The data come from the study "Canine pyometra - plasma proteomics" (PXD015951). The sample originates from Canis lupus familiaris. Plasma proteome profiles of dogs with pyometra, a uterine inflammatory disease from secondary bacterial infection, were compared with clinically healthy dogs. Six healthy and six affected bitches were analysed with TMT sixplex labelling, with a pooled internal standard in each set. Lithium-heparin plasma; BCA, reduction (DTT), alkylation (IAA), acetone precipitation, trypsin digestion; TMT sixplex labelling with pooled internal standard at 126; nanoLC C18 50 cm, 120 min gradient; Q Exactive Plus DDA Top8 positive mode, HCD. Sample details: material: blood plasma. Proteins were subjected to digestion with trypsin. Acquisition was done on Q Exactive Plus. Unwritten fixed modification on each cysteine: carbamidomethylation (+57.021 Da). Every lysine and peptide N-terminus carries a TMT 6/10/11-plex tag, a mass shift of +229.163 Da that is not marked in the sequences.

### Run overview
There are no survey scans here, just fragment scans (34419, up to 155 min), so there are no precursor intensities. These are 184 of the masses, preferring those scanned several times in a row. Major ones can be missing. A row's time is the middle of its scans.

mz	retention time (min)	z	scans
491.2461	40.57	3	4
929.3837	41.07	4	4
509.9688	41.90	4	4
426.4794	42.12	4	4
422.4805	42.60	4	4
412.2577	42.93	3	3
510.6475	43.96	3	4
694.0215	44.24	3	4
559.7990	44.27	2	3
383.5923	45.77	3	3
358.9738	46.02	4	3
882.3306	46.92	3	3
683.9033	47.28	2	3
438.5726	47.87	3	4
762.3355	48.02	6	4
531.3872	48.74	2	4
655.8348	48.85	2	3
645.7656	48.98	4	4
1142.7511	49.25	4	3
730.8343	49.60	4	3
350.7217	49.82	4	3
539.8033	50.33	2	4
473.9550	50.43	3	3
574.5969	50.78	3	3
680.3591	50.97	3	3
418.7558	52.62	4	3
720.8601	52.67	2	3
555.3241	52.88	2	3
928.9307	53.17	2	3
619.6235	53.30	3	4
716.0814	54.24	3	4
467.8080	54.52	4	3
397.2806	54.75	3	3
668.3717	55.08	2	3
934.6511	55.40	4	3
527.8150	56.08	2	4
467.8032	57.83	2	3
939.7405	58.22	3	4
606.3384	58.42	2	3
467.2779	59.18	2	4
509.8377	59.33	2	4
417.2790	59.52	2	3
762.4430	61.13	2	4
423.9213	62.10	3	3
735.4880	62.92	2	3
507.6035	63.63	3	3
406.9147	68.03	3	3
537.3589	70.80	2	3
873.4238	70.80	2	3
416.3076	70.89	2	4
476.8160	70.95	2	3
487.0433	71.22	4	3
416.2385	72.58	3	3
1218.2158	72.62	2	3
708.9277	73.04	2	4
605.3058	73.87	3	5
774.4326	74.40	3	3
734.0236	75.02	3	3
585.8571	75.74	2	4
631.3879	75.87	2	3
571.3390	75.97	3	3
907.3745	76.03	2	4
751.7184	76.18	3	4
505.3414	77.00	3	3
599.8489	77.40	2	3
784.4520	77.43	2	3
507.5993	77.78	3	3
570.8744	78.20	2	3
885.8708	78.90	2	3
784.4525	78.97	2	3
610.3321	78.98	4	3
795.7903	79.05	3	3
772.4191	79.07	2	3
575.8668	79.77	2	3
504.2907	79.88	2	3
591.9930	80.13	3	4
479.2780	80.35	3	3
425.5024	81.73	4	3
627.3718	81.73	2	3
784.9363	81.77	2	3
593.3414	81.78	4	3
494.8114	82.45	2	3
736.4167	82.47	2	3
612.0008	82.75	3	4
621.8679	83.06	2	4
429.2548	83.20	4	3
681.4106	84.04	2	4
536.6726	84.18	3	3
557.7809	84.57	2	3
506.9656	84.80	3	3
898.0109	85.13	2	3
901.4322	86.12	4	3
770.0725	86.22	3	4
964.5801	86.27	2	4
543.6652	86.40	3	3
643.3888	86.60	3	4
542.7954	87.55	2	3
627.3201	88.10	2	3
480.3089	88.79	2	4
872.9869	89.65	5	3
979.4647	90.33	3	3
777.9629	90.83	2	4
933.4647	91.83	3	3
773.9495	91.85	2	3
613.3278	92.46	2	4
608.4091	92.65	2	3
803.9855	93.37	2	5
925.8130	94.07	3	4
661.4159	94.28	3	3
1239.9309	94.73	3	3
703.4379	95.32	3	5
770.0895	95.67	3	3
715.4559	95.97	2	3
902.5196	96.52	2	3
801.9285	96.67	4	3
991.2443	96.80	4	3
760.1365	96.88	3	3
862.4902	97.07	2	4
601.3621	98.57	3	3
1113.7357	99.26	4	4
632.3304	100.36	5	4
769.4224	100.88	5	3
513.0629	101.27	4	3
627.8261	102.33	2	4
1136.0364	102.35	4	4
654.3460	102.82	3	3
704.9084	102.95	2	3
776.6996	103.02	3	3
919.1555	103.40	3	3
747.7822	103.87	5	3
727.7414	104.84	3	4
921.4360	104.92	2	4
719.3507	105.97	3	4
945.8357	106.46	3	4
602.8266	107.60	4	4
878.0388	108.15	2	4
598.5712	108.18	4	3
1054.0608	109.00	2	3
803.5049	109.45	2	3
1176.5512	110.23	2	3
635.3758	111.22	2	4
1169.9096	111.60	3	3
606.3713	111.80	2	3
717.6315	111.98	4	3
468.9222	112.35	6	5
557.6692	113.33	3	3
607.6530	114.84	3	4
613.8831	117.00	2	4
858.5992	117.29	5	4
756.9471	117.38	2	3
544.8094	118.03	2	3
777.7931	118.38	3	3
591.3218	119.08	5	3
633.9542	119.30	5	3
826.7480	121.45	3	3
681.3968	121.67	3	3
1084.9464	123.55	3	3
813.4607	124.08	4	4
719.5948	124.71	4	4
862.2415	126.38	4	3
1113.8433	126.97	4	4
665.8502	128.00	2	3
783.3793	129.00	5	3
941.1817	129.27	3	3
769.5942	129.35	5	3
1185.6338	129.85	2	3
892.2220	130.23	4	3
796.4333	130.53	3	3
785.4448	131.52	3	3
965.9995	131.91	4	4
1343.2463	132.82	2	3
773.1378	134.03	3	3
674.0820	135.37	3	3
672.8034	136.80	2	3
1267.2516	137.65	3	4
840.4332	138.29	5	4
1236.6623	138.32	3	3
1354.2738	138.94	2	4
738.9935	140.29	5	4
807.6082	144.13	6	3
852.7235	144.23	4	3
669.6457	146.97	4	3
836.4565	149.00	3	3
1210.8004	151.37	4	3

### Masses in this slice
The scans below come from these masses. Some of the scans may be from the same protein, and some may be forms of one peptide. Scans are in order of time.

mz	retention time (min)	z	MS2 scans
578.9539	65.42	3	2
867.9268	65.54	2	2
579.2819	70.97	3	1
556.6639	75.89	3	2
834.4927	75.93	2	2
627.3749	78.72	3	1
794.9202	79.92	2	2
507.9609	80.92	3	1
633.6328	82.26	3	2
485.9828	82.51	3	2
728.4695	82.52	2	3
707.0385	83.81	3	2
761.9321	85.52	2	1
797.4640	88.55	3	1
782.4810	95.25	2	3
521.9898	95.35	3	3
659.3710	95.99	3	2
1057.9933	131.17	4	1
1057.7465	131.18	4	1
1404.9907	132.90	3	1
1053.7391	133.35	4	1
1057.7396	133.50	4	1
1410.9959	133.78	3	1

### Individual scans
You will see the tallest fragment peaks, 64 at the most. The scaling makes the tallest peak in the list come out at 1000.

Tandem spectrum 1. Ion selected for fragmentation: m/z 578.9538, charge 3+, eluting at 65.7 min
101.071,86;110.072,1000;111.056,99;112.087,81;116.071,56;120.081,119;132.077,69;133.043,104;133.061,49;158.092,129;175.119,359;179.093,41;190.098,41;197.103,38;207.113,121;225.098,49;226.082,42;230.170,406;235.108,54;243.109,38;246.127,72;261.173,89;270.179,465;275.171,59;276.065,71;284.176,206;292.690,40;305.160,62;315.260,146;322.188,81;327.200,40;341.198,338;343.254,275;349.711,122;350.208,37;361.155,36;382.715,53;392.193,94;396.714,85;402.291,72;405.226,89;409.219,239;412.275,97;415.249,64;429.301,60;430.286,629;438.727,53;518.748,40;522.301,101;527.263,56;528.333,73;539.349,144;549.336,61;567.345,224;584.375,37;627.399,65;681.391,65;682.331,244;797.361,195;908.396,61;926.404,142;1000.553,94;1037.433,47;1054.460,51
Fragment annotation:
* 175.119 = y1
* 322.188 = y2
* 409.219 = y3
* 522.301 = y4
* 682.331 = y5
* 797.361 = y6
* 926.404 = y7
* 1054.460 = y8
* 343.254 = b1
* 430.286 = b2
* 567.345 = b3
* 284.176 = b3^2
* 681.391 = b4
* 341.198 = b4^2
* 405.226 = b5^2
* 527.263 = b7^2
* 158.092 = y1-NH3
* 305.160 = y2-NH3
* 392.193 = y3-NH3
* 908.396 = y7-H2O
* 1037.433 = y8-NH3
* 412.275 = b2-H2O
* 549.336 = b3-H2O
* 275.171 = b3-H2O^2
* 396.714 = b5-NH3^2
* 518.748 = b7-NH3^2
* 315.260 = a1
* 402.291 = a2
* 539.349 = a3
* 197.103 = int. SH-CO
* 207.113 = int. SF-CO
* 225.098 = int. SH
* 235.108 = int. SF
* 243.109 = int. NQ
* 276.065 = int. DC
* 361.155 = int. CIS
* 101.071 = imm(Q)
* 110.072 = imm(H)
* 112.087 = imm(R-NH3)
* 120.081 = imm(F)
* 133.043 = imm(C(cam))
* 230.170 = whole tag
Likeliest peptide: ISHNQEDCISFR
Chance of being right: 99%
From: Complement C3 (C3, A0A8C0NYP3)

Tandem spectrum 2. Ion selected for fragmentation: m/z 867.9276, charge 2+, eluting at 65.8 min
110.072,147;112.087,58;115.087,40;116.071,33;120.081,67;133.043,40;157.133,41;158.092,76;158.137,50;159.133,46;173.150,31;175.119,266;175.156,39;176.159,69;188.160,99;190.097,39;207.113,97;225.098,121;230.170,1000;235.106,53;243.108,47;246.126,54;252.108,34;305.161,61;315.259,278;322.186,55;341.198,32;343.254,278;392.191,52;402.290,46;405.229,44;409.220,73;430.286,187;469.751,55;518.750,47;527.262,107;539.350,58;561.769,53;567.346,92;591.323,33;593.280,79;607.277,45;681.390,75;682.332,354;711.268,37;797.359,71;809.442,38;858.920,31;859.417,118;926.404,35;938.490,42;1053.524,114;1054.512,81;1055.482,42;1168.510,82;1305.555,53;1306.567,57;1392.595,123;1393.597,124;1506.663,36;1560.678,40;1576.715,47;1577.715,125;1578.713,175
The same neutral mass as scan 1, in a different charge state and at about the same time. Shared peaks include that scan's b4, b7^2, y1, y2, y3, y5, y6 and y7.
Fragment annotation:
* 175.119 = y1
* 322.186 = y2
* 409.220 = y3
* 682.332 = y5
* 797.359 = y6
* 926.404 = y7
* 1168.510 = y9
* 1305.555 = y10
* 1392.595 = y11
* 343.254 = b1
* 430.286 = b2
* 567.346 = b3
* 681.390 = b4
* 809.442 = b5
* 938.490 = b6
* 469.751 = b6^2
* 1053.524 = b7
* 527.262 = b7^2
* 607.277 = b8^2
* 158.092 = y1-NH3
* 305.161 = y2-NH3
* 392.191 = y3-NH3
* 518.750 = b7-NH3^2
* 315.259 = a1
* 402.290 = a2
* 539.350 = a3
* 858.920 = prec-H2O^2
* 859.417 = prec-NH3^2
* 207.113 = int. SF-CO
* 225.098 = int. SH
* 235.106 = int. SF
* 243.108 = int. NQ
* 252.108 = int. HN
* 110.072 = imm(H)
* 112.087 = imm(R-NH3)
* 120.081 = imm(F)
* 133.043 = imm(C(cam))
* 230.170 = whole tag
* 1306.567 = y10 isotope
* 1393.597 = y11 isotope
Likeliest peptide: ISHNQEDCISFR
Chance of being right: 99%
From: Complement C3 (C3, A0A8C0NYP3)

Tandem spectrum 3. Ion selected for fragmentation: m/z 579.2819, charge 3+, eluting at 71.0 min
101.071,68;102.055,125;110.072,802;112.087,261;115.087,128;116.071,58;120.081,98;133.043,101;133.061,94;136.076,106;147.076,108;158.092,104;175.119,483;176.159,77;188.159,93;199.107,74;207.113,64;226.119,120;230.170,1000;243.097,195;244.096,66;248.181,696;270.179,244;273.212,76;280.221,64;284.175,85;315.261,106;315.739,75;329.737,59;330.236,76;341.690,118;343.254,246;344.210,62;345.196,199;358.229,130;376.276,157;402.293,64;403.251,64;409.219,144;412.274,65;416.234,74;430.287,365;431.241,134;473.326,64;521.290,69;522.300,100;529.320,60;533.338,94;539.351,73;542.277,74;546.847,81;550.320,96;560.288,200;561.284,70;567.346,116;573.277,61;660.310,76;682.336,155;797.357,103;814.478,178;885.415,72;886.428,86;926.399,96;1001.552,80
Relative to scan 2, the neutral mass is about 0.98 Da heavier. Shared peaks include scan 2's b1, b2, b3, y1, y3, y5, y6 and y7.
Fragment annotation:
* 175.119 = y1
* 409.219 = y3
* 522.300 = y4
* 682.336 = y5
* 797.357 = y6
* 926.399 = y7
* 343.254 = b1
* 430.287 = b2
* 567.346 = b3
* 284.175 = b3^2
* 341.690 = b4^2
* 158.092 = y1-NH3
* 412.274 = b2-H2O
* 315.261 = a1
* 402.293 = a2
* 539.351 = a3
* 573.277 = prec-H2O^3
* 101.071 = imm(Q)
* 102.055 = imm(E)
* 110.072 = imm(H)
* 112.087 = imm(R-NH3)
* 120.081 = imm(F)
* 133.043 = imm(C(cam))
* 230.170 = whole tag
Likeliest peptide: ISHN(deam)QEDCISFR
Chance of being right: 98%
From: Complement C3 (C3, A0A8C0NYP3)

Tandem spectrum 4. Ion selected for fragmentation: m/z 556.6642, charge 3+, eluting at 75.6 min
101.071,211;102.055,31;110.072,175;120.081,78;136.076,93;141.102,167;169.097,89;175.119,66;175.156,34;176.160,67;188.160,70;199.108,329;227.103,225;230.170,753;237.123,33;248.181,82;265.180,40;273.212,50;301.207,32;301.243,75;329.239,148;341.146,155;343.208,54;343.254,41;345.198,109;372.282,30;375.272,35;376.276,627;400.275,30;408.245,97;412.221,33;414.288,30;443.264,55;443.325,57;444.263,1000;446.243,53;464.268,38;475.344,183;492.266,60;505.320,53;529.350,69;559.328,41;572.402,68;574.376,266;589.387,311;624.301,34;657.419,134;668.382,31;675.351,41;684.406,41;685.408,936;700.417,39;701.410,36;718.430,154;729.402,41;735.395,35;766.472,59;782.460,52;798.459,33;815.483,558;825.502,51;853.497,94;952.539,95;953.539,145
Fragment annotation:
* 376.276 = y1
* 475.344 = y2
* 589.387 = y3
* 718.430 = y4
* 815.483 = y5
* 408.245 = y5^2
* 329.239 = b1
* 444.263 = b2
* 685.408 = b4
* 782.460 = b5
* 853.497 = b6
* 700.417 = y4-H2O
* 701.410 = y4-NH3
* 798.459 = y5-NH3
* 668.382 = b4-NH3
* 301.243 = a1
* 529.350 = a3
* 825.502 = a6
* 141.102 = int. PA-CO
* 169.097 = int. PA
* 199.108 = int. PE-CO
* 227.103 = int. PE
* 341.146 = int. PEN
* 101.071 = imm(Q)
* 102.055 = imm(E)
* 230.170 = whole tag
Likeliest peptide: VDIQPAPENVK
Chance of being right: 99%
From: Complement C3 (C3, A0A8C0NYP3)

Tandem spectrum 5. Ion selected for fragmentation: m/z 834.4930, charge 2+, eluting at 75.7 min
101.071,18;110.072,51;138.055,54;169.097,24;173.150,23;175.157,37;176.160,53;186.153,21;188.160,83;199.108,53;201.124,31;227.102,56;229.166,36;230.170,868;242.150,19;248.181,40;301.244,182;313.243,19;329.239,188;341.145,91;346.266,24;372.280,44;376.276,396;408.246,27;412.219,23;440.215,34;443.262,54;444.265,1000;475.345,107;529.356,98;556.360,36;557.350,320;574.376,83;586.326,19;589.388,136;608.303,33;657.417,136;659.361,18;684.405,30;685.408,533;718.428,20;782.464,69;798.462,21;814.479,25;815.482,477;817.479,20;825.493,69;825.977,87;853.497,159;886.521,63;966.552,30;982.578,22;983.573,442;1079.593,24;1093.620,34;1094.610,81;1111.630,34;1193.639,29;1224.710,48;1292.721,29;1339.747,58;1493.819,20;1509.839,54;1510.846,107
Same neutral mass as scan 4, at another charge and at about the same time. Recurring here: that scan's b5, b6, y1, y2, y3, y4, y5 and y5^2.
Fragment annotation:
* 376.276 = y1
* 475.345 = y2
* 589.388 = y3
* 718.428 = y4
* 815.482 = y5
* 408.246 = y5^2
* 886.521 = y6
* 983.573 = y7
* 1111.630 = y8
* 1224.710 = y9
* 1339.747 = y10
* 329.239 = b1
* 444.265 = b2
* 557.350 = b3
* 685.408 = b4
* 782.464 = b5
* 853.497 = b6
* 1079.593 = b8
* 1193.639 = b9
* 798.462 = y5-NH3
* 966.552 = y7-NH3
* 1093.620 = y8-H2O
* 1094.610 = y8-NH3
* 301.244 = a1
* 529.356 = a3
* 657.417 = a4
* 825.977 = prec-NH3^2
* 169.097 = int. PA
* 199.108 = int. PE-CO
* 227.102 = int. PE
* 242.150 = int. IQ
* 341.145 = int. PEN
* 440.215 = int. PENV
* 608.303 = int. PAPENV
* 101.071 = imm(Q)
* 230.170 = whole tag
Likeliest peptide: VDIQPAPENVK
Chance of being right: 99%
From: Complement C3 (C3, A0A8C0NYP3)

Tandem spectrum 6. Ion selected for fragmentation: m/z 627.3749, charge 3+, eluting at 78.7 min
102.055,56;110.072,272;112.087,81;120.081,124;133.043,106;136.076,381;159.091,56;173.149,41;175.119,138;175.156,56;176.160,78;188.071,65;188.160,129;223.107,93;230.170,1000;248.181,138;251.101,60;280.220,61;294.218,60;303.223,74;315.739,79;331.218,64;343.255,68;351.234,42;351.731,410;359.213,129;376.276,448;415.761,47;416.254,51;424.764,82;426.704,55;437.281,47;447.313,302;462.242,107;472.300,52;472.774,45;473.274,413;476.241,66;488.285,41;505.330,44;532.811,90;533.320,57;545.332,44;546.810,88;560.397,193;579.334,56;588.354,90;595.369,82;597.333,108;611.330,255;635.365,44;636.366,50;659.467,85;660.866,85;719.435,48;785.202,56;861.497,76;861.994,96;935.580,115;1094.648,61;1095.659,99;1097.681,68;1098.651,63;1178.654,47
Fragment annotation:
* 376.276 = y1
* 447.313 = y2
* 560.397 = y3
* 659.467 = y4
* 935.580 = y6
* 1178.654 = y8
* 294.218 = b1^2
* 351.731 = b2^2
* 416.254 = b3^2
* 473.274 = b4^2
* 546.810 = b5^2
* 611.330 = b6^2
* 660.866 = b7^2
* 102.055 = imm(E)
* 120.081 = imm(F)
* 230.170 = whole tag
Likeliest peptide: KN(deam)ENFEVIAK
Chance of being right: 90%
Close rivals: KNEN(deam)FEVIAK 10%
Positional isomers that this scan does not fully resolve.
From: Complement C3 (C3, A0A8C0NYP3)

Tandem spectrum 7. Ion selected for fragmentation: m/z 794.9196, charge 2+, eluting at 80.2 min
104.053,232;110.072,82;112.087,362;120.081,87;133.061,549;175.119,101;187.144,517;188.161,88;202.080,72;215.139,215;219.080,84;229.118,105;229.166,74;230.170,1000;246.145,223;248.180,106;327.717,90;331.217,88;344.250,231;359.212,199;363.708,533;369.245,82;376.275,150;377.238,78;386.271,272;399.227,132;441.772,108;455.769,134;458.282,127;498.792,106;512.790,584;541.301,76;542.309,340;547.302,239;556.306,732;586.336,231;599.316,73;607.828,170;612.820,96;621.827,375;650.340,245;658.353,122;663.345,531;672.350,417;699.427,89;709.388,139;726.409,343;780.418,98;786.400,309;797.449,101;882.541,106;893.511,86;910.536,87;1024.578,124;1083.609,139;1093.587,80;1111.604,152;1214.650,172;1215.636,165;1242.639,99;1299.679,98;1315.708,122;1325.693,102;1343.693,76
Fragment annotation:
* 133.061 = y1
* 246.145 = y2
* 386.271 = b1
* 726.409 = b4
* 797.449 = b5
* 910.536 = b6
* 455.769 = b6^2
* 1024.578 = b7
* 512.790 = b7^2
* 1111.604 = b8
* 556.306 = b8^2
* 1242.639 = b9
* 621.827 = b9^2
* 1343.693 = b10
* 672.350 = b10^2
* 229.118 = y2-NH3
* 709.388 = b4-NH3
* 780.418 = b5-NH3
* 893.511 = b6-NH3
* 1093.587 = b8-H2O
* 547.302 = b8-H2O^2
* 612.820 = b9-H2O^2
* 1325.693 = b10-H2O
* 663.345 = b10-H2O^2
* 882.541 = a6
* 1083.609 = a8
* 1214.650 = a9
* 786.400 = prec-NH3^2
* 187.144 = int. TL-CO
* 202.080 = int. NS
* 215.139 = int. TL
* 219.080 = int. SM
* 104.053 = imm(M)
* 112.087 = imm(R-NH3)
* 230.170 = whole tag
Likeliest peptide: RPQDALNSMTLN
Chance of being right: 99%
From: Complement C3 (C3, A0A8C0NYP3)

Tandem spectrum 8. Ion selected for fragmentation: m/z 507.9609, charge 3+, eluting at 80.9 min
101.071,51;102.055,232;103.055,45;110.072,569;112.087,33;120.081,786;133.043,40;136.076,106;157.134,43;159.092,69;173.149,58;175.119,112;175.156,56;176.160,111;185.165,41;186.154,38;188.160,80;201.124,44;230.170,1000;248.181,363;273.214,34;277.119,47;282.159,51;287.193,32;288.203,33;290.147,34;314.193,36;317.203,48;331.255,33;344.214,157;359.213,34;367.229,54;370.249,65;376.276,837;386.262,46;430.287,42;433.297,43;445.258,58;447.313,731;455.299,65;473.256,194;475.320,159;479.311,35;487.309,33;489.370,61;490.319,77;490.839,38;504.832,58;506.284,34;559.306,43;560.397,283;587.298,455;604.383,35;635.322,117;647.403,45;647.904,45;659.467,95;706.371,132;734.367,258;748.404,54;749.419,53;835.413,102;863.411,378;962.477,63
Against scan 6, this peptide measures about 358.24 Da lighter. Recurring here: scan 6's y1, y2, y3 and y4.
Fragment annotation:
* 376.276 = y1
* 447.313 = y2
* 560.397 = y3
* 659.467 = y4
* 344.214 = b1
* 473.256 = b2
* 587.298 = b3
* 734.367 = b4
* 863.411 = b5
* 962.477 = b6
* 430.287 = y2-NH3
* 445.258 = a2
* 559.306 = a3
* 706.371 = a4
* 835.413 = a5
* 277.119 = int. FE
* 102.055 = imm(E)
* 120.081 = imm(F)
* 230.170 = whole tag
Likeliest peptide: NENFEVIAK
Chance of being right: 99%
From: Complement C3 (C3, A0A8C0NYP3)

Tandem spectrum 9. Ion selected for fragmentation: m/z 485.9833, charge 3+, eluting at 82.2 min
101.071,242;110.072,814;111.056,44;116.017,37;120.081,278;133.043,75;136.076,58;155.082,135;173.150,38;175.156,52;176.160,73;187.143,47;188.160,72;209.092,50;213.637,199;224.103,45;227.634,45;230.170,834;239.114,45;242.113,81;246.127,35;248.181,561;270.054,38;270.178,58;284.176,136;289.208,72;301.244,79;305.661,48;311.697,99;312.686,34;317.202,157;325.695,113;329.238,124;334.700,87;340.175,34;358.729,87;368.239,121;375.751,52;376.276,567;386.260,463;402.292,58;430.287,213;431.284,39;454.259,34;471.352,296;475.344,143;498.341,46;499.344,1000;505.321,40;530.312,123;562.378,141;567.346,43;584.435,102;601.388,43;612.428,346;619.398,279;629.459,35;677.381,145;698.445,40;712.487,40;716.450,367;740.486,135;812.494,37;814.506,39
Fragment annotation:
* 376.276 = y1
* 475.344 = y2
* 562.378 = y3
* 619.398 = y4
* 716.450 = y5
* 358.729 = y5^2
* 329.238 = b1
* 386.260 = b2
* 499.344 = b3
* 612.428 = b4
* 740.486 = b5
* 601.388 = y4-H2O
* 698.445 = y5-H2O
* 301.244 = a1
* 471.352 = a3
* 584.435 = a4
* 712.487 = a5
* 155.082 = int. PG
* 224.103 = int. PGS-H2O
* 242.113 = int. PGS
* 101.071 = imm(Q)
* 230.170 = whole tag
Likeliest peptide: VGLIQPGSVK
Chance of being right: 99%
From: Complement C3 (C3, A0A8C0NYP3)

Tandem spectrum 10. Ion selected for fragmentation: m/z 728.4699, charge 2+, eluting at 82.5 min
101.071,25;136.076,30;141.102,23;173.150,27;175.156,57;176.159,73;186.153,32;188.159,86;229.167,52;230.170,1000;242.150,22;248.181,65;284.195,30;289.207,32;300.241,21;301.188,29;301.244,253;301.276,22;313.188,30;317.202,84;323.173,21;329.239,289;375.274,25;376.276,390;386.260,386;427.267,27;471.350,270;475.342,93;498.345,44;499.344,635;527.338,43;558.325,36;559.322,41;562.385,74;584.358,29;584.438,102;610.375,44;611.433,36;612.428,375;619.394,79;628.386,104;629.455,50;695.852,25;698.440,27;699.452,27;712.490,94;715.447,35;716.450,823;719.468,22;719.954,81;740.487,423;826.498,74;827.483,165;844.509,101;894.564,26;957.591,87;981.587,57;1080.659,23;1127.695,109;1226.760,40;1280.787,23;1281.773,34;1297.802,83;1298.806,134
The same neutral mass as scan 9, at another charge and at about the same time. The peaks in common include that scan's b2, b3, b4, b5, y1, y2, y4 and y5.
Fragment annotation:
* 376.276 = y1
* 475.342 = y2
* 619.394 = y4
* 716.450 = y5
* 844.509 = y6
* 957.591 = y7
* 1127.695 = y9
* 329.239 = b1
* 386.260 = b2
* 499.344 = b3
* 612.428 = b4
* 740.487 = b5
* 894.564 = b7
* 981.587 = b8
* 1080.659 = b9
* 698.440 = y5-H2O
* 826.498 = y6-H2O
* 827.483 = y6-NH3
* 301.244 = a1
* 471.350 = a3
* 712.490 = a5
* 719.468 = prec-H2O^2
* 719.954 = prec-NH3^2
* 242.150 = int. IQ
* 284.195 = int. GLI
* 101.071 = imm(Q)
* 230.170 = whole tag
Likeliest peptide: VGLIQPGSVK
Chance of being right: 99%
From: Complement C3 (C3, A0A8C0NYP3)

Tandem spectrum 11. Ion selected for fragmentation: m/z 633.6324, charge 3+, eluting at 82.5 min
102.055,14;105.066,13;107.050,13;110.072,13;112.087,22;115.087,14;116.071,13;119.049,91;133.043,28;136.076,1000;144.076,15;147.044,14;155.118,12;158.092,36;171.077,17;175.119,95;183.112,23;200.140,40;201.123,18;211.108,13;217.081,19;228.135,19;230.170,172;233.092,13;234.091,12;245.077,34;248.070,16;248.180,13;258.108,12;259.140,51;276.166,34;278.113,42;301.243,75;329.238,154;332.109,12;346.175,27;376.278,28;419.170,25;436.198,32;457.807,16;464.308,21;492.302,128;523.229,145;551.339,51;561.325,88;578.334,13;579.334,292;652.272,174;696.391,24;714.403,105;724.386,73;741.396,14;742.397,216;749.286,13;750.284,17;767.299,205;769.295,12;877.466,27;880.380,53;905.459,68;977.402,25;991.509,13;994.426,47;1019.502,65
Fragment annotation:
* 175.119 = y1
* 276.166 = y2
* 436.198 = y3
* 523.229 = y4
* 652.272 = y5
* 767.299 = y6
* 880.380 = y7
* 994.426 = y8
* 329.238 = b1
* 492.302 = b2
* 579.334 = b3
* 742.397 = b4
* 905.459 = b5
* 1019.502 = b6
* 158.092 = y1-NH3
* 259.140 = y2-NH3
* 419.170 = y3-NH3
* 749.286 = y6-H2O
* 977.402 = y8-NH3
* 561.325 = b3-H2O
* 724.386 = b4-H2O
* 301.243 = a1
* 464.308 = a2
* 551.339 = a3
* 714.403 = a4
* 877.466 = a5
* 991.509 = a6
* 200.140 = int. NL-CO
* 217.081 = int. ES
* 228.135 = int. NL
* 245.077 = int. DE
* 248.070 = int. SC
* 278.113 = int. YN
* 332.109 = int. DES
* 102.055 = imm(E)
* 112.087 = imm(R-NH3)
* 133.043 = imm(C(cam))
* 136.076 = imm(Y)
* 230.170 = whole tag
Likeliest peptide: VYSYYNLDESCTR
Chance of being right: 99%
From: Complement C3 (C3, A0A8C0NYP3)

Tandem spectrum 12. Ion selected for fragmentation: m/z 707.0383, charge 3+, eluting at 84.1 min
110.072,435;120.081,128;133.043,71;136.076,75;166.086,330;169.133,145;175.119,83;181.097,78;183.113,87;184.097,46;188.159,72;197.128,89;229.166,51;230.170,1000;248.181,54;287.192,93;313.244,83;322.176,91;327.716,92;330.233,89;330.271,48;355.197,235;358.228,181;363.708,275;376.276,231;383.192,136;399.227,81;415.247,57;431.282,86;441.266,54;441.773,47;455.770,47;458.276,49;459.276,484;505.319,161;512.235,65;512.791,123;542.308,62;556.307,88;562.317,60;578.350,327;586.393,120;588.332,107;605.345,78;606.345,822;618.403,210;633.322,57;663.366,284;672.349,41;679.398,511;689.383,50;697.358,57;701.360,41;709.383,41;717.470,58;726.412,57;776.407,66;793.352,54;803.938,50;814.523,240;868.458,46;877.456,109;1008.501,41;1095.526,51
Relative to scan 7, this peptide measures about 530.27 Da heavier. Shared peaks include that scan's b4, b6^2, b7^2, b8^2 and b10^2. Moved by the same mass: scan 7's y2 to 776.407 (y6 here).
Fragment annotation:
* 175.119 = y1
* 776.407 = y6
* 877.456 = y7
* 1008.501 = y8
* 1095.526 = y9
* 697.358 = y12^2
* 726.412 = b4
* 363.708 = b4^2
* 399.227 = b5^2
* 455.770 = b6^2
* 512.791 = b7^2
* 556.307 = b8^2
* 672.349 = b10^2
* 709.383 = b4-NH3
* 355.197 = b4-NH3^2
* 701.360 = prec-NH3^3
* 133.043 = imm(C(cam))
* 230.170 = whole tag
Likeliest peptide: RPQDALNSMTLNICTR
Chance of being right: 99%
From: Complement C3 (C3, A0A8C0NYP3)

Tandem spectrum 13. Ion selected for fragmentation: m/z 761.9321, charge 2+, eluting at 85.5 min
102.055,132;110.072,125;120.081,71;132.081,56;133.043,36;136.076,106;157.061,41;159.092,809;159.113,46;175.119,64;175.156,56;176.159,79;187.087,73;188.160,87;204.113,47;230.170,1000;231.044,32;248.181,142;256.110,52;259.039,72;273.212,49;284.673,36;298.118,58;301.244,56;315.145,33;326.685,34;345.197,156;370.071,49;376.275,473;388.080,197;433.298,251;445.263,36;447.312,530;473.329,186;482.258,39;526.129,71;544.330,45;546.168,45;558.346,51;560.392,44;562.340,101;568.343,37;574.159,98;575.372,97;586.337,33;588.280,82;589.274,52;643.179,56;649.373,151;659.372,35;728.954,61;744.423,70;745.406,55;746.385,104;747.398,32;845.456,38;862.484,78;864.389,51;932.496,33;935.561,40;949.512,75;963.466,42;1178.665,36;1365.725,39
Compared with scan 8, this peptide measures about 0.99 Da heavier. Shared peaks include scan 8's y1, y2 and y3. Shifted by that mass: that scan's b1 to 345.197, b3 to 588.280, b5 to 864.389, b6 to 963.466.
Fragment annotation:
* 376.275 = y1
* 447.312 = y2
* 560.392 = y3
* 935.561 = y6
* 1178.665 = y8
* 345.197 = b1
* 588.280 = b3
* 864.389 = b5
* 963.466 = b6
* 102.055 = imm(E)
* 120.081 = imm(F)
* 230.170 = whole tag
Likeliest peptide: N(deam)ENFEVIAK
Chance of being right: 99%
From: Complement C3 (C3, A0A8C0NYP3)

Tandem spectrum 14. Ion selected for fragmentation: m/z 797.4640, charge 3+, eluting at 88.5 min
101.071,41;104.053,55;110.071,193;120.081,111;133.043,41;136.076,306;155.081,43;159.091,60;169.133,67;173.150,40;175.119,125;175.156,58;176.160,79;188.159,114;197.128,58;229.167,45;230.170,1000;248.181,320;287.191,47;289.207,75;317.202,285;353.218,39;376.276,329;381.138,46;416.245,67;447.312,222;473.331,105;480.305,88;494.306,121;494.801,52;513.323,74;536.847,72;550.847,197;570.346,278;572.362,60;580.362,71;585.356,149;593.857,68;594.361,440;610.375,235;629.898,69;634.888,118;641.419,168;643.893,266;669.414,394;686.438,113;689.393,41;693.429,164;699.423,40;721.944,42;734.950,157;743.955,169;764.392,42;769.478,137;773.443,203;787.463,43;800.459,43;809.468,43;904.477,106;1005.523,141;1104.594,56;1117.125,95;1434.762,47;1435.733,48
Fragment annotation:
* 376.276 = y1
* 447.312 = y2
* 610.375 = y3
* 773.443 = y4
* 904.477 = y5
* 1005.523 = y6
* 1104.594 = y7
* 287.191 = b1
* 494.306 = b6^2
* 550.847 = b7^2
* 594.361 = b8^2
* 643.893 = b9^2
* 693.429 = b10^2
* 743.955 = b11^2
* 809.468 = b12^2
* 585.356 = b8-H2O^2
* 634.888 = b9-H2O^2
* 734.950 = b11-H2O^2
* 800.459 = b12-H2O^2
* 101.071 = imm(Q)
* 104.053 = imm(M)
* 136.076 = imm(Y)
* 230.170 = whole tag
Likeliest peptide: GKGQGTLSVVTMYYAK
Chance of being right: 99%
From: Complement C3 (C3, A0A8C0NYP3)

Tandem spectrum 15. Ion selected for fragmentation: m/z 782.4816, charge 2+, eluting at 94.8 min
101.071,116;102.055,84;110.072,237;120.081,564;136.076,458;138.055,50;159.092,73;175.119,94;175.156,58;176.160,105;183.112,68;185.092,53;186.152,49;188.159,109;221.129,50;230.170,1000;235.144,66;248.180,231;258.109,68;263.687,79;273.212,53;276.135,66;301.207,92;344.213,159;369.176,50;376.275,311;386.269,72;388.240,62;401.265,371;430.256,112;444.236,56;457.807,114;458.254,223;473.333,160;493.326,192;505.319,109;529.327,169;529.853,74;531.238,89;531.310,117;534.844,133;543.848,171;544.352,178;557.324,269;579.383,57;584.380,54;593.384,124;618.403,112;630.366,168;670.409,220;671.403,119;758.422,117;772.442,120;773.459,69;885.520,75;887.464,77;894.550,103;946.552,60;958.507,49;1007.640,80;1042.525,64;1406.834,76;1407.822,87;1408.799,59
Fragment annotation:
* 376.275 = y1
* 505.319 = y2
* 618.403 = y3
* 894.550 = y5
* 1007.640 = y6
* 344.213 = b1
* 458.254 = b2
* 557.324 = b3
* 670.409 = b4
* 946.552 = b6
* 529.327 = a3
* 102.055 = imm(E)
* 136.076 = imm(Y)
* 230.170 = whole tag
Likeliest peptide: NNVILYLEK
Chance of being right: 99%
From: Complement C3 (C3, A0A8C0NYP3)

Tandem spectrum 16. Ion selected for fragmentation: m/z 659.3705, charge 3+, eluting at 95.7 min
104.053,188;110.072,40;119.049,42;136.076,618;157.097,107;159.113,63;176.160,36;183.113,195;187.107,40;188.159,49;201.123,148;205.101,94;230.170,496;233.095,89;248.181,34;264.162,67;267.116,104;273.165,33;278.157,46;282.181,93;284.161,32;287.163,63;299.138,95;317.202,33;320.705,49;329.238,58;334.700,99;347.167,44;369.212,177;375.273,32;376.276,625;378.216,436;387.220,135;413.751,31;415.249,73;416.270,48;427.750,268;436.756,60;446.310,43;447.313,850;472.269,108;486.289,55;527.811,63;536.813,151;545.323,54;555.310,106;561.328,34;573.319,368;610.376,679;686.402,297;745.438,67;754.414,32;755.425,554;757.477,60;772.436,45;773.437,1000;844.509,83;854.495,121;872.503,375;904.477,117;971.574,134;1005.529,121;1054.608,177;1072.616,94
Against scan 14, this peptide measures about 414.28 Da lighter. Shared peaks include scan 14's y1, y2, y3, y5 and y6.
Fragment annotation:
* 376.276 = y1
* 447.313 = y2
* 610.376 = y3
* 387.220 = y4^2
* 904.477 = y5
* 1005.529 = y6
* 415.249 = b2
* 472.269 = b3
* 573.319 = b4
* 686.402 = b5
* 773.437 = b6
* 872.503 = b7
* 971.574 = b8
* 1072.616 = b9
* 555.310 = b4-H2O
* 755.425 = b6-H2O
* 854.495 = b7-H2O
* 1054.608 = b9-H2O
* 545.323 = a4
* 745.438 = a6
* 844.509 = a7
* 159.113 = int. SV-CO
* 183.113 = int. LS-H2O
* 187.107 = int. SV
* 201.123 = int. LS
* 205.101 = int. TM-CO
* 233.095 = int. TM
* 104.053 = imm(M)
* 136.076 = imm(Y)
* 230.170 = whole tag
Likeliest peptide: GQGTLSVVTMYYAK
Chance of being right: 99%
From: Complement C3 (C3, A0A8C0NYP3)

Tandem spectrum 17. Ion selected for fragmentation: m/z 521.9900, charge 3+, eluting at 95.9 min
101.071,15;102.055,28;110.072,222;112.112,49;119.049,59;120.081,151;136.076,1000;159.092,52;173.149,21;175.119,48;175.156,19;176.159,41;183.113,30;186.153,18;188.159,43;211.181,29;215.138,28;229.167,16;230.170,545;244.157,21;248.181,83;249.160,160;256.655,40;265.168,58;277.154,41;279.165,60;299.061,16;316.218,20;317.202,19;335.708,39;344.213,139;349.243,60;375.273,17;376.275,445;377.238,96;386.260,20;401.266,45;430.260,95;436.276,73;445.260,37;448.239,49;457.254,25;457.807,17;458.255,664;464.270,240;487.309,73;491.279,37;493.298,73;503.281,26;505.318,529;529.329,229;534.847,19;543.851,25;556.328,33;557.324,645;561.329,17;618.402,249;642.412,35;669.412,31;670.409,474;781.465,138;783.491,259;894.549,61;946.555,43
Same neutral mass as scan 15, in a different charge state. Shared peaks include that scan's b2, b3, b4, b6, y1, y2, y3 and y5.
Fragment annotation:
* 376.275 = y1
* 505.318 = y2
* 618.402 = y3
* 781.465 = y4
* 894.549 = y5
* 344.213 = b1
* 458.255 = b2
* 557.324 = b3
* 670.409 = b4
* 783.491 = b5
* 946.555 = b6
* 487.309 = y2-H2O
* 244.157 = y2-H2O^2
* 316.218 = a1
* 430.260 = a2
* 529.329 = a3
* 642.412 = a4
* 249.160 = int. LY-CO
* 277.154 = int. LY
* 102.055 = imm(E)
* 136.076 = imm(Y)
* 230.170 = whole tag
Likeliest peptide: NNVILYLEK
Chance of being right: 99%
From: Complement C3 (C3, A0A8C0NYP3)

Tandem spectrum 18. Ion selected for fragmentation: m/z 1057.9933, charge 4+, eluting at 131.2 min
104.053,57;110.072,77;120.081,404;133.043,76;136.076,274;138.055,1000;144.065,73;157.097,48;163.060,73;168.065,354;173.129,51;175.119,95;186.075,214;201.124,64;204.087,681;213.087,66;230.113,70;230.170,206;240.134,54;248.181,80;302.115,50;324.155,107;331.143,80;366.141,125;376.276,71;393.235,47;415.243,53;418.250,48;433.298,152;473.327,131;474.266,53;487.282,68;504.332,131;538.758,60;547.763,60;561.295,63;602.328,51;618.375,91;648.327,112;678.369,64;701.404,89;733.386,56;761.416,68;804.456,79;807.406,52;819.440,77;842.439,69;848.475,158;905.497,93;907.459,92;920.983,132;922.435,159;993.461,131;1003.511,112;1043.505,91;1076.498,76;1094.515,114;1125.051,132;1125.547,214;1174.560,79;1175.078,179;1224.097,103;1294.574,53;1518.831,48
Fragment annotation:
* 175.119 = y1
* 474.266 = y4
* 561.295 = y5
* 648.327 = y6
* 761.416 = y7
* 1003.511 = y9
* 393.235 = b1
* 678.369 = b4
* 807.406 = b5
* 922.435 = b6
* 993.461 = b7
* 1094.515 = b8
* 1076.498 = b8-H2O
* 1294.574 = b10-H2O
* 104.053 = imm(M)
* 120.081 = imm(F)
* 133.043 = imm(C(cam))
* 136.076 = imm(Y)
* 230.170 = whole tag
Likeliest peptide: YLGDEDATMSILDISMM(ox)TGFSPDTCDLNQLSSGIER isolated at M+1
Chance of being right: 35%
Close rivals: YLGDEDATMSILDISM(ox)MTGFSPDTCDLNQLSSGIER isolated at M+1 35%; YLGDEDATM(ox)SILDISMMTGFSPDTCDLNQLSSGIER isolated at M+1 10%; YLGDEDATMSILDISMMTGFSP(ox)DTCDLNQLSSGIER isolated at M+1 5%
Positional isomers that this scan does not fully resolve.
From: Complement C3 (C3, A0A8C0NYP3)

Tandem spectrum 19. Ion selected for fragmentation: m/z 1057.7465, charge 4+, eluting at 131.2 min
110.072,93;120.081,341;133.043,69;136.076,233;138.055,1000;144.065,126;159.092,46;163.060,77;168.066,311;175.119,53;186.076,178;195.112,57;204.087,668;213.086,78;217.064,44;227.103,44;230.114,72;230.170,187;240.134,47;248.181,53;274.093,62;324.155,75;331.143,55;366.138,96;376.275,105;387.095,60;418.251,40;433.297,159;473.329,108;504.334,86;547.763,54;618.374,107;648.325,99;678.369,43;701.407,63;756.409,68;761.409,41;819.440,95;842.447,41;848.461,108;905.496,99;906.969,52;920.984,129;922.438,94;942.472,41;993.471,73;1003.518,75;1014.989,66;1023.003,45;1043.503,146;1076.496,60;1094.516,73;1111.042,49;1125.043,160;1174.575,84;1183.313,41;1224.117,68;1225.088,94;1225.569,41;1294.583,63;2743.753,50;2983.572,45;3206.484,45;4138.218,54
Fragment annotation:
* 175.119 = y1
* 648.325 = y6
* 761.409 = y7
* 1003.518 = y9
* 678.369 = b4
* 922.438 = b6
* 993.471 = b7
* 1094.516 = b8
* 1225.569 = b9
* 1076.496 = b8-H2O
* 1294.583 = b10-H2O
* 120.081 = imm(F)
* 133.043 = imm(C(cam))
* 136.076 = imm(Y)
* 230.170 = whole tag
Likeliest peptide: YLGDEDATMSILDISMM(ox)TGFSPDTCDLNQLSSGIER
Chance of being right: 40%
Close rivals: YLGDEDATMSILDISM(ox)MTGFSPDTCDLNQLSSGIER 40%; YLGDEDATMSILDISMMTGFSP(ox)DTCDLNQLSSGIER 5%
Positional isomers that this scan does not fully resolve.
From: Complement C3 (C3, A0A8C0NYP3)

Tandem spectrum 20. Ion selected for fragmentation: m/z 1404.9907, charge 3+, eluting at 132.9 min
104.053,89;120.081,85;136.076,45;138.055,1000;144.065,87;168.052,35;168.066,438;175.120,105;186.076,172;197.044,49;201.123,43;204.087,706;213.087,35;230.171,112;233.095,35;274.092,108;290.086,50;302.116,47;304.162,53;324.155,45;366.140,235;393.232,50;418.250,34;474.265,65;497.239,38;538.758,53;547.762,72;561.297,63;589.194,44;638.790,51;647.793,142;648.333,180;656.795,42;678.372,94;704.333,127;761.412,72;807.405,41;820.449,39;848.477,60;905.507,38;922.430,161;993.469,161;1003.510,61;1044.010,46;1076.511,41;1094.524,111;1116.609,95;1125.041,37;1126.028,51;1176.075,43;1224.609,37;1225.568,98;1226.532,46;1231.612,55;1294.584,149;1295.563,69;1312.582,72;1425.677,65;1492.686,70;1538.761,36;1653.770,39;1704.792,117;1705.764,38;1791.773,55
Fragment annotation:
* 175.120 = y1
* 304.162 = y2
* 474.265 = y4
* 561.297 = y5
* 648.333 = y6
* 761.412 = y7
* 1003.510 = y9
* 1116.609 = y10
* 1231.612 = y11
* 1492.686 = y13
* 1704.792 = y15
* 393.232 = b1
* 678.372 = b4
* 807.405 = b5
* 922.430 = b6
* 993.469 = b7
* 1094.524 = b8
* 1225.568 = b9
* 1312.582 = b10
* 1425.677 = b11
* 1538.761 = b12
* 1653.770 = b13
* 1076.511 = b8-H2O
* 1294.584 = b10-H2O
* 589.194 = int. PDTCD
* 104.053 = imm(M)
* 120.081 = imm(F)
* 136.076 = imm(Y)
* 230.171 = whole tag
Likeliest peptide: YLGDEDATMSILDISMMTGFSPDTCDLNQLSSGIER isolated at M+1
Chance of being right: 99%
From: Complement C3 (C3, A0A8C0NYP3)

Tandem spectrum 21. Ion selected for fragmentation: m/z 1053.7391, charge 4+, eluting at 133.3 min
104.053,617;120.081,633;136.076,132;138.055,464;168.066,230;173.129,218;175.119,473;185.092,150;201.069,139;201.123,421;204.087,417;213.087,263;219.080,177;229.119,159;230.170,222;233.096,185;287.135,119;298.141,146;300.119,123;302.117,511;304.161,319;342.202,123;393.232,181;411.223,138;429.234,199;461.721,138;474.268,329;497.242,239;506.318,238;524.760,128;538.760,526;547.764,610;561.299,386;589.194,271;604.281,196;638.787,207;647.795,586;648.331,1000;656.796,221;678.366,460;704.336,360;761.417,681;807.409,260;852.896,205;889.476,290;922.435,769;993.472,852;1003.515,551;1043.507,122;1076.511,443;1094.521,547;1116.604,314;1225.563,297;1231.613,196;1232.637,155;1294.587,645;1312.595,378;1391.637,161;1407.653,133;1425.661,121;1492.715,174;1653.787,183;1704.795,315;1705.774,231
Fragment annotation:
* 175.119 = y1
* 304.161 = y2
* 474.268 = y4
* 561.299 = y5
* 648.331 = y6
* 761.417 = y7
* 889.476 = y8
* 1003.515 = y9
* 1116.604 = y10
* 1492.715 = y13
* 1704.795 = y15
* 852.896 = y15^2
* 393.232 = b1
* 506.318 = b2
* 678.366 = b4
* 807.409 = b5
* 922.435 = b6
* 993.472 = b7
* 1094.521 = b8
* 1225.563 = b9
* 1312.595 = b10
* 1653.787 = b13
* 287.135 = y2-NH3
* 1076.511 = b8-H2O
* 1294.587 = b10-H2O
* 173.129 = int. SI-CO
* 185.092 = int. SP
* 201.069 = int. MS-H2O
* 201.123 = int. SI
* 213.087 = int. PD
* 219.080 = int. MS
* 229.119 = int. LD
* 233.096 = int. TM
* 300.119 = int. SPD
* 342.202 = int. ILD
* 429.234 = int. SILD
* 589.194 = int. PDTCD
* 104.053 = imm(M)
* 120.081 = imm(F)
* 136.076 = imm(Y)
* 230.170 = whole tag
Likeliest peptide: YLGDEDATMSILDISMMTGFSPDTCDLNQLSSGIER
Chance of being right: 99%
From: Complement C3 (C3, A0A8C0NYP3)

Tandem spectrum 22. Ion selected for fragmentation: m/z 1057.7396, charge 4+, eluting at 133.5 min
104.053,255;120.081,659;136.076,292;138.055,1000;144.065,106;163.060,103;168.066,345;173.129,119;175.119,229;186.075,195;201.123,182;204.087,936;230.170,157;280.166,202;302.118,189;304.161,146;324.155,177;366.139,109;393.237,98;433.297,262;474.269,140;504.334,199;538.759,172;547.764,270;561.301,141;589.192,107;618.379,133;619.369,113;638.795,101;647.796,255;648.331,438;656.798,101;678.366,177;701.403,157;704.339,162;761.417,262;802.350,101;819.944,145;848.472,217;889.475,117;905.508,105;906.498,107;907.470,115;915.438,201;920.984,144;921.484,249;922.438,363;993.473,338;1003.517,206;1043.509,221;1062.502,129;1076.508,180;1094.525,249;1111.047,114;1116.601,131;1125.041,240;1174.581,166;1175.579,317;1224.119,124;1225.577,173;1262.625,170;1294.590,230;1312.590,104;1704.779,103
Fragment annotation:
* 175.119 = y1
* 304.161 = y2
* 474.269 = y4
* 561.301 = y5
* 648.331 = y6
* 761.417 = y7
* 889.475 = y8
* 1003.517 = y9
* 1116.601 = y10
* 1704.779 = y15
* 393.237 = b1
* 678.366 = b4
* 922.438 = b6
* 993.473 = b7
* 1094.525 = b8
* 1312.590 = b10
* 1076.508 = b8-H2O
* 1294.590 = b10-H2O
* 589.192 = int. PDTCD
* 104.053 = imm(M)
* 120.081 = imm(F)
* 136.076 = imm(Y)
* 230.170 = whole tag
Likeliest peptide: YLGDEDATMSILDISMM(ox)TGFSPDTCDLNQLSSGIER
Chance of being right: 45%
Close rivals: YLGDEDATMSILDISM(ox)MTGFSPDTCDLNQLSSGIER 45%
Positional isomers that this scan does not fully resolve.
From: Complement C3 (C3, A0A8C0NYP3)

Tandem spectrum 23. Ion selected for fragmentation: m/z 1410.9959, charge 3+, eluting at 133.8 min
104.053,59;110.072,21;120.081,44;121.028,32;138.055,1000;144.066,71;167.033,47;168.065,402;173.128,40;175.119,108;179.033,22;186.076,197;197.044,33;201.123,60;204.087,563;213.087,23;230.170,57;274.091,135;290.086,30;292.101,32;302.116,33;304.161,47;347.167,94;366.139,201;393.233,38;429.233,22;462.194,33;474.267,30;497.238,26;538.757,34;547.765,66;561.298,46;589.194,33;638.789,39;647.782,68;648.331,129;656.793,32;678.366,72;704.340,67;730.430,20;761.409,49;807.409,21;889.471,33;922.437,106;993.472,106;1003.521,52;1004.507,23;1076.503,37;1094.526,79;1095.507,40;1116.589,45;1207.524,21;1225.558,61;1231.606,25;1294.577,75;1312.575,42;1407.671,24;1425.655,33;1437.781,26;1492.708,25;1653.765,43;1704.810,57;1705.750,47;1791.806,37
Fragment annotation:
* 175.119 = y1
* 304.161 = y2
* 474.267 = y4
* 561.298 = y5
* 648.331 = y6
* 761.409 = y7
* 889.471 = y8
* 1003.521 = y9
* 1116.589 = y10
* 1492.708 = y13
* 1704.810 = y15
* 1791.806 = y16
* 393.233 = b1
* 678.366 = b4
* 807.409 = b5
* 922.437 = b6
* 993.472 = b7
* 1094.526 = b8
* 1225.558 = b9
* 1312.575 = b10
* 1425.655 = b11
* 1653.765 = b13
* 1076.503 = b8-H2O
* 1294.577 = b10-H2O
* 1407.671 = b11-H2O
* 429.233 = int. SILD
* 589.194 = int. PDTCD
* 104.053 = imm(M)
* 120.081 = imm(F)
* 230.170 = whole tag
Likeliest peptide: YLGDEDATMSILDISMM(ox)TGFSPDTCDLNQLSSGIER isolated at M+3
Chance of being right: 45%
Close rivals: YLGDEDATMSILDISM(ox)MTGFSPDTCDLNQLSSGIER isolated at M+3 45%
Positional isomers that this scan does not fully resolve.
From: Complement C3 (C3, A0A8C0NYP3)

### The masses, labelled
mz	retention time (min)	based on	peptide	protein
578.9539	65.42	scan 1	ISHNQEDCISFR	Complement C3 (A0A8C0NYP3)
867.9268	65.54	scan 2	ISHNQEDCISFR	Complement C3 (A0A8C0NYP3)
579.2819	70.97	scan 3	ISHN(deam)QEDCISFR	Complement C3 (A0A8C0NYP3)
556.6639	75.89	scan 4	VDIQPAPENVK	Complement C3 (A0A8C0NYP3)
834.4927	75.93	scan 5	VDIQPAPENVK	Complement C3 (A0A8C0NYP3)
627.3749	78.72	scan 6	KN(deam)ENFEVIAK (site uncertain)	Complement C3 (A0A8C0NYP3)
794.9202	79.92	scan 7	RPQDALNSMTLN	Complement C3 (A0A8C0NYP3)
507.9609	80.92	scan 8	NENFEVIAK	Complement C3 (A0A8C0NYP3)
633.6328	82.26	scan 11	VYSYYNLDESCTR	Complement C3 (A0A8C0NYP3)
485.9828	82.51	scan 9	VGLIQPGSVK	Complement C3 (A0A8C0NYP3)
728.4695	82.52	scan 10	VGLIQPGSVK	Complement C3 (A0A8C0NYP3)
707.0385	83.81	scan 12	RPQDALNSMTLNICTR	Complement C3 (A0A8C0NYP3)
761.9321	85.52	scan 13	N(deam)ENFEVIAK	Complement C3 (A0A8C0NYP3)
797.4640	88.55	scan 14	GKGQGTLSVVTMYYAK	Complement C3 (A0A8C0NYP3)
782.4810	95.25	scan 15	NNVILYLEK	Complement C3 (A0A8C0NYP3)
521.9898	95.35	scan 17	NNVILYLEK	Complement C3 (A0A8C0NYP3)
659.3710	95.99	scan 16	GQGTLSVVTMYYAK	Complement C3 (A0A8C0NYP3)
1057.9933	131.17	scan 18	YLGDEDATMSILDISMM(ox)TGFSPDTCDLNQLSSGIER isolated at M+1 (site uncertain)	Complement C3 (A0A8C0NYP3)
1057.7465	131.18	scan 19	YLGDEDATMSILDISMM(ox)TGFSPDTCDLNQLSSGIER (site uncertain)	Complement C3 (A0A8C0NYP3)
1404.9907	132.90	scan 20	YLGDEDATMSILDISMMTGFSPDTCDLNQLSSGIER isolated at M+1	Complement C3 (A0A8C0NYP3)
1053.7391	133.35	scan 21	YLGDEDATMSILDISMMTGFSPDTCDLNQLSSGIER	Complement C3 (A0A8C0NYP3)
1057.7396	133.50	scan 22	YLGDEDATMSILDISMM(ox)TGFSPDTCDLNQLSSGIER (site uncertain)	Complement C3 (A0A8C0NYP3)
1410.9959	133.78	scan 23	YLGDEDATMSILDISMM(ox)TGFSPDTCDLNQLSSGIER isolated at M+3 (site uncertain)	Complement C3 (A0A8C0NYP3)

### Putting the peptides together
- Scans 1, 2, 3, 4, 5, 6, 7, 8, 9, 10, 11, 12, 13, 14, 15, 16, 17, 18, 19, 20, 21, 22 and 23: 12 peptides of Complement C3 (C3, A0A8C0NYP3). These scans cover residues 1376-1401, 1415-1477, 1492-1512 and 1519-1541 of its 1713 residues.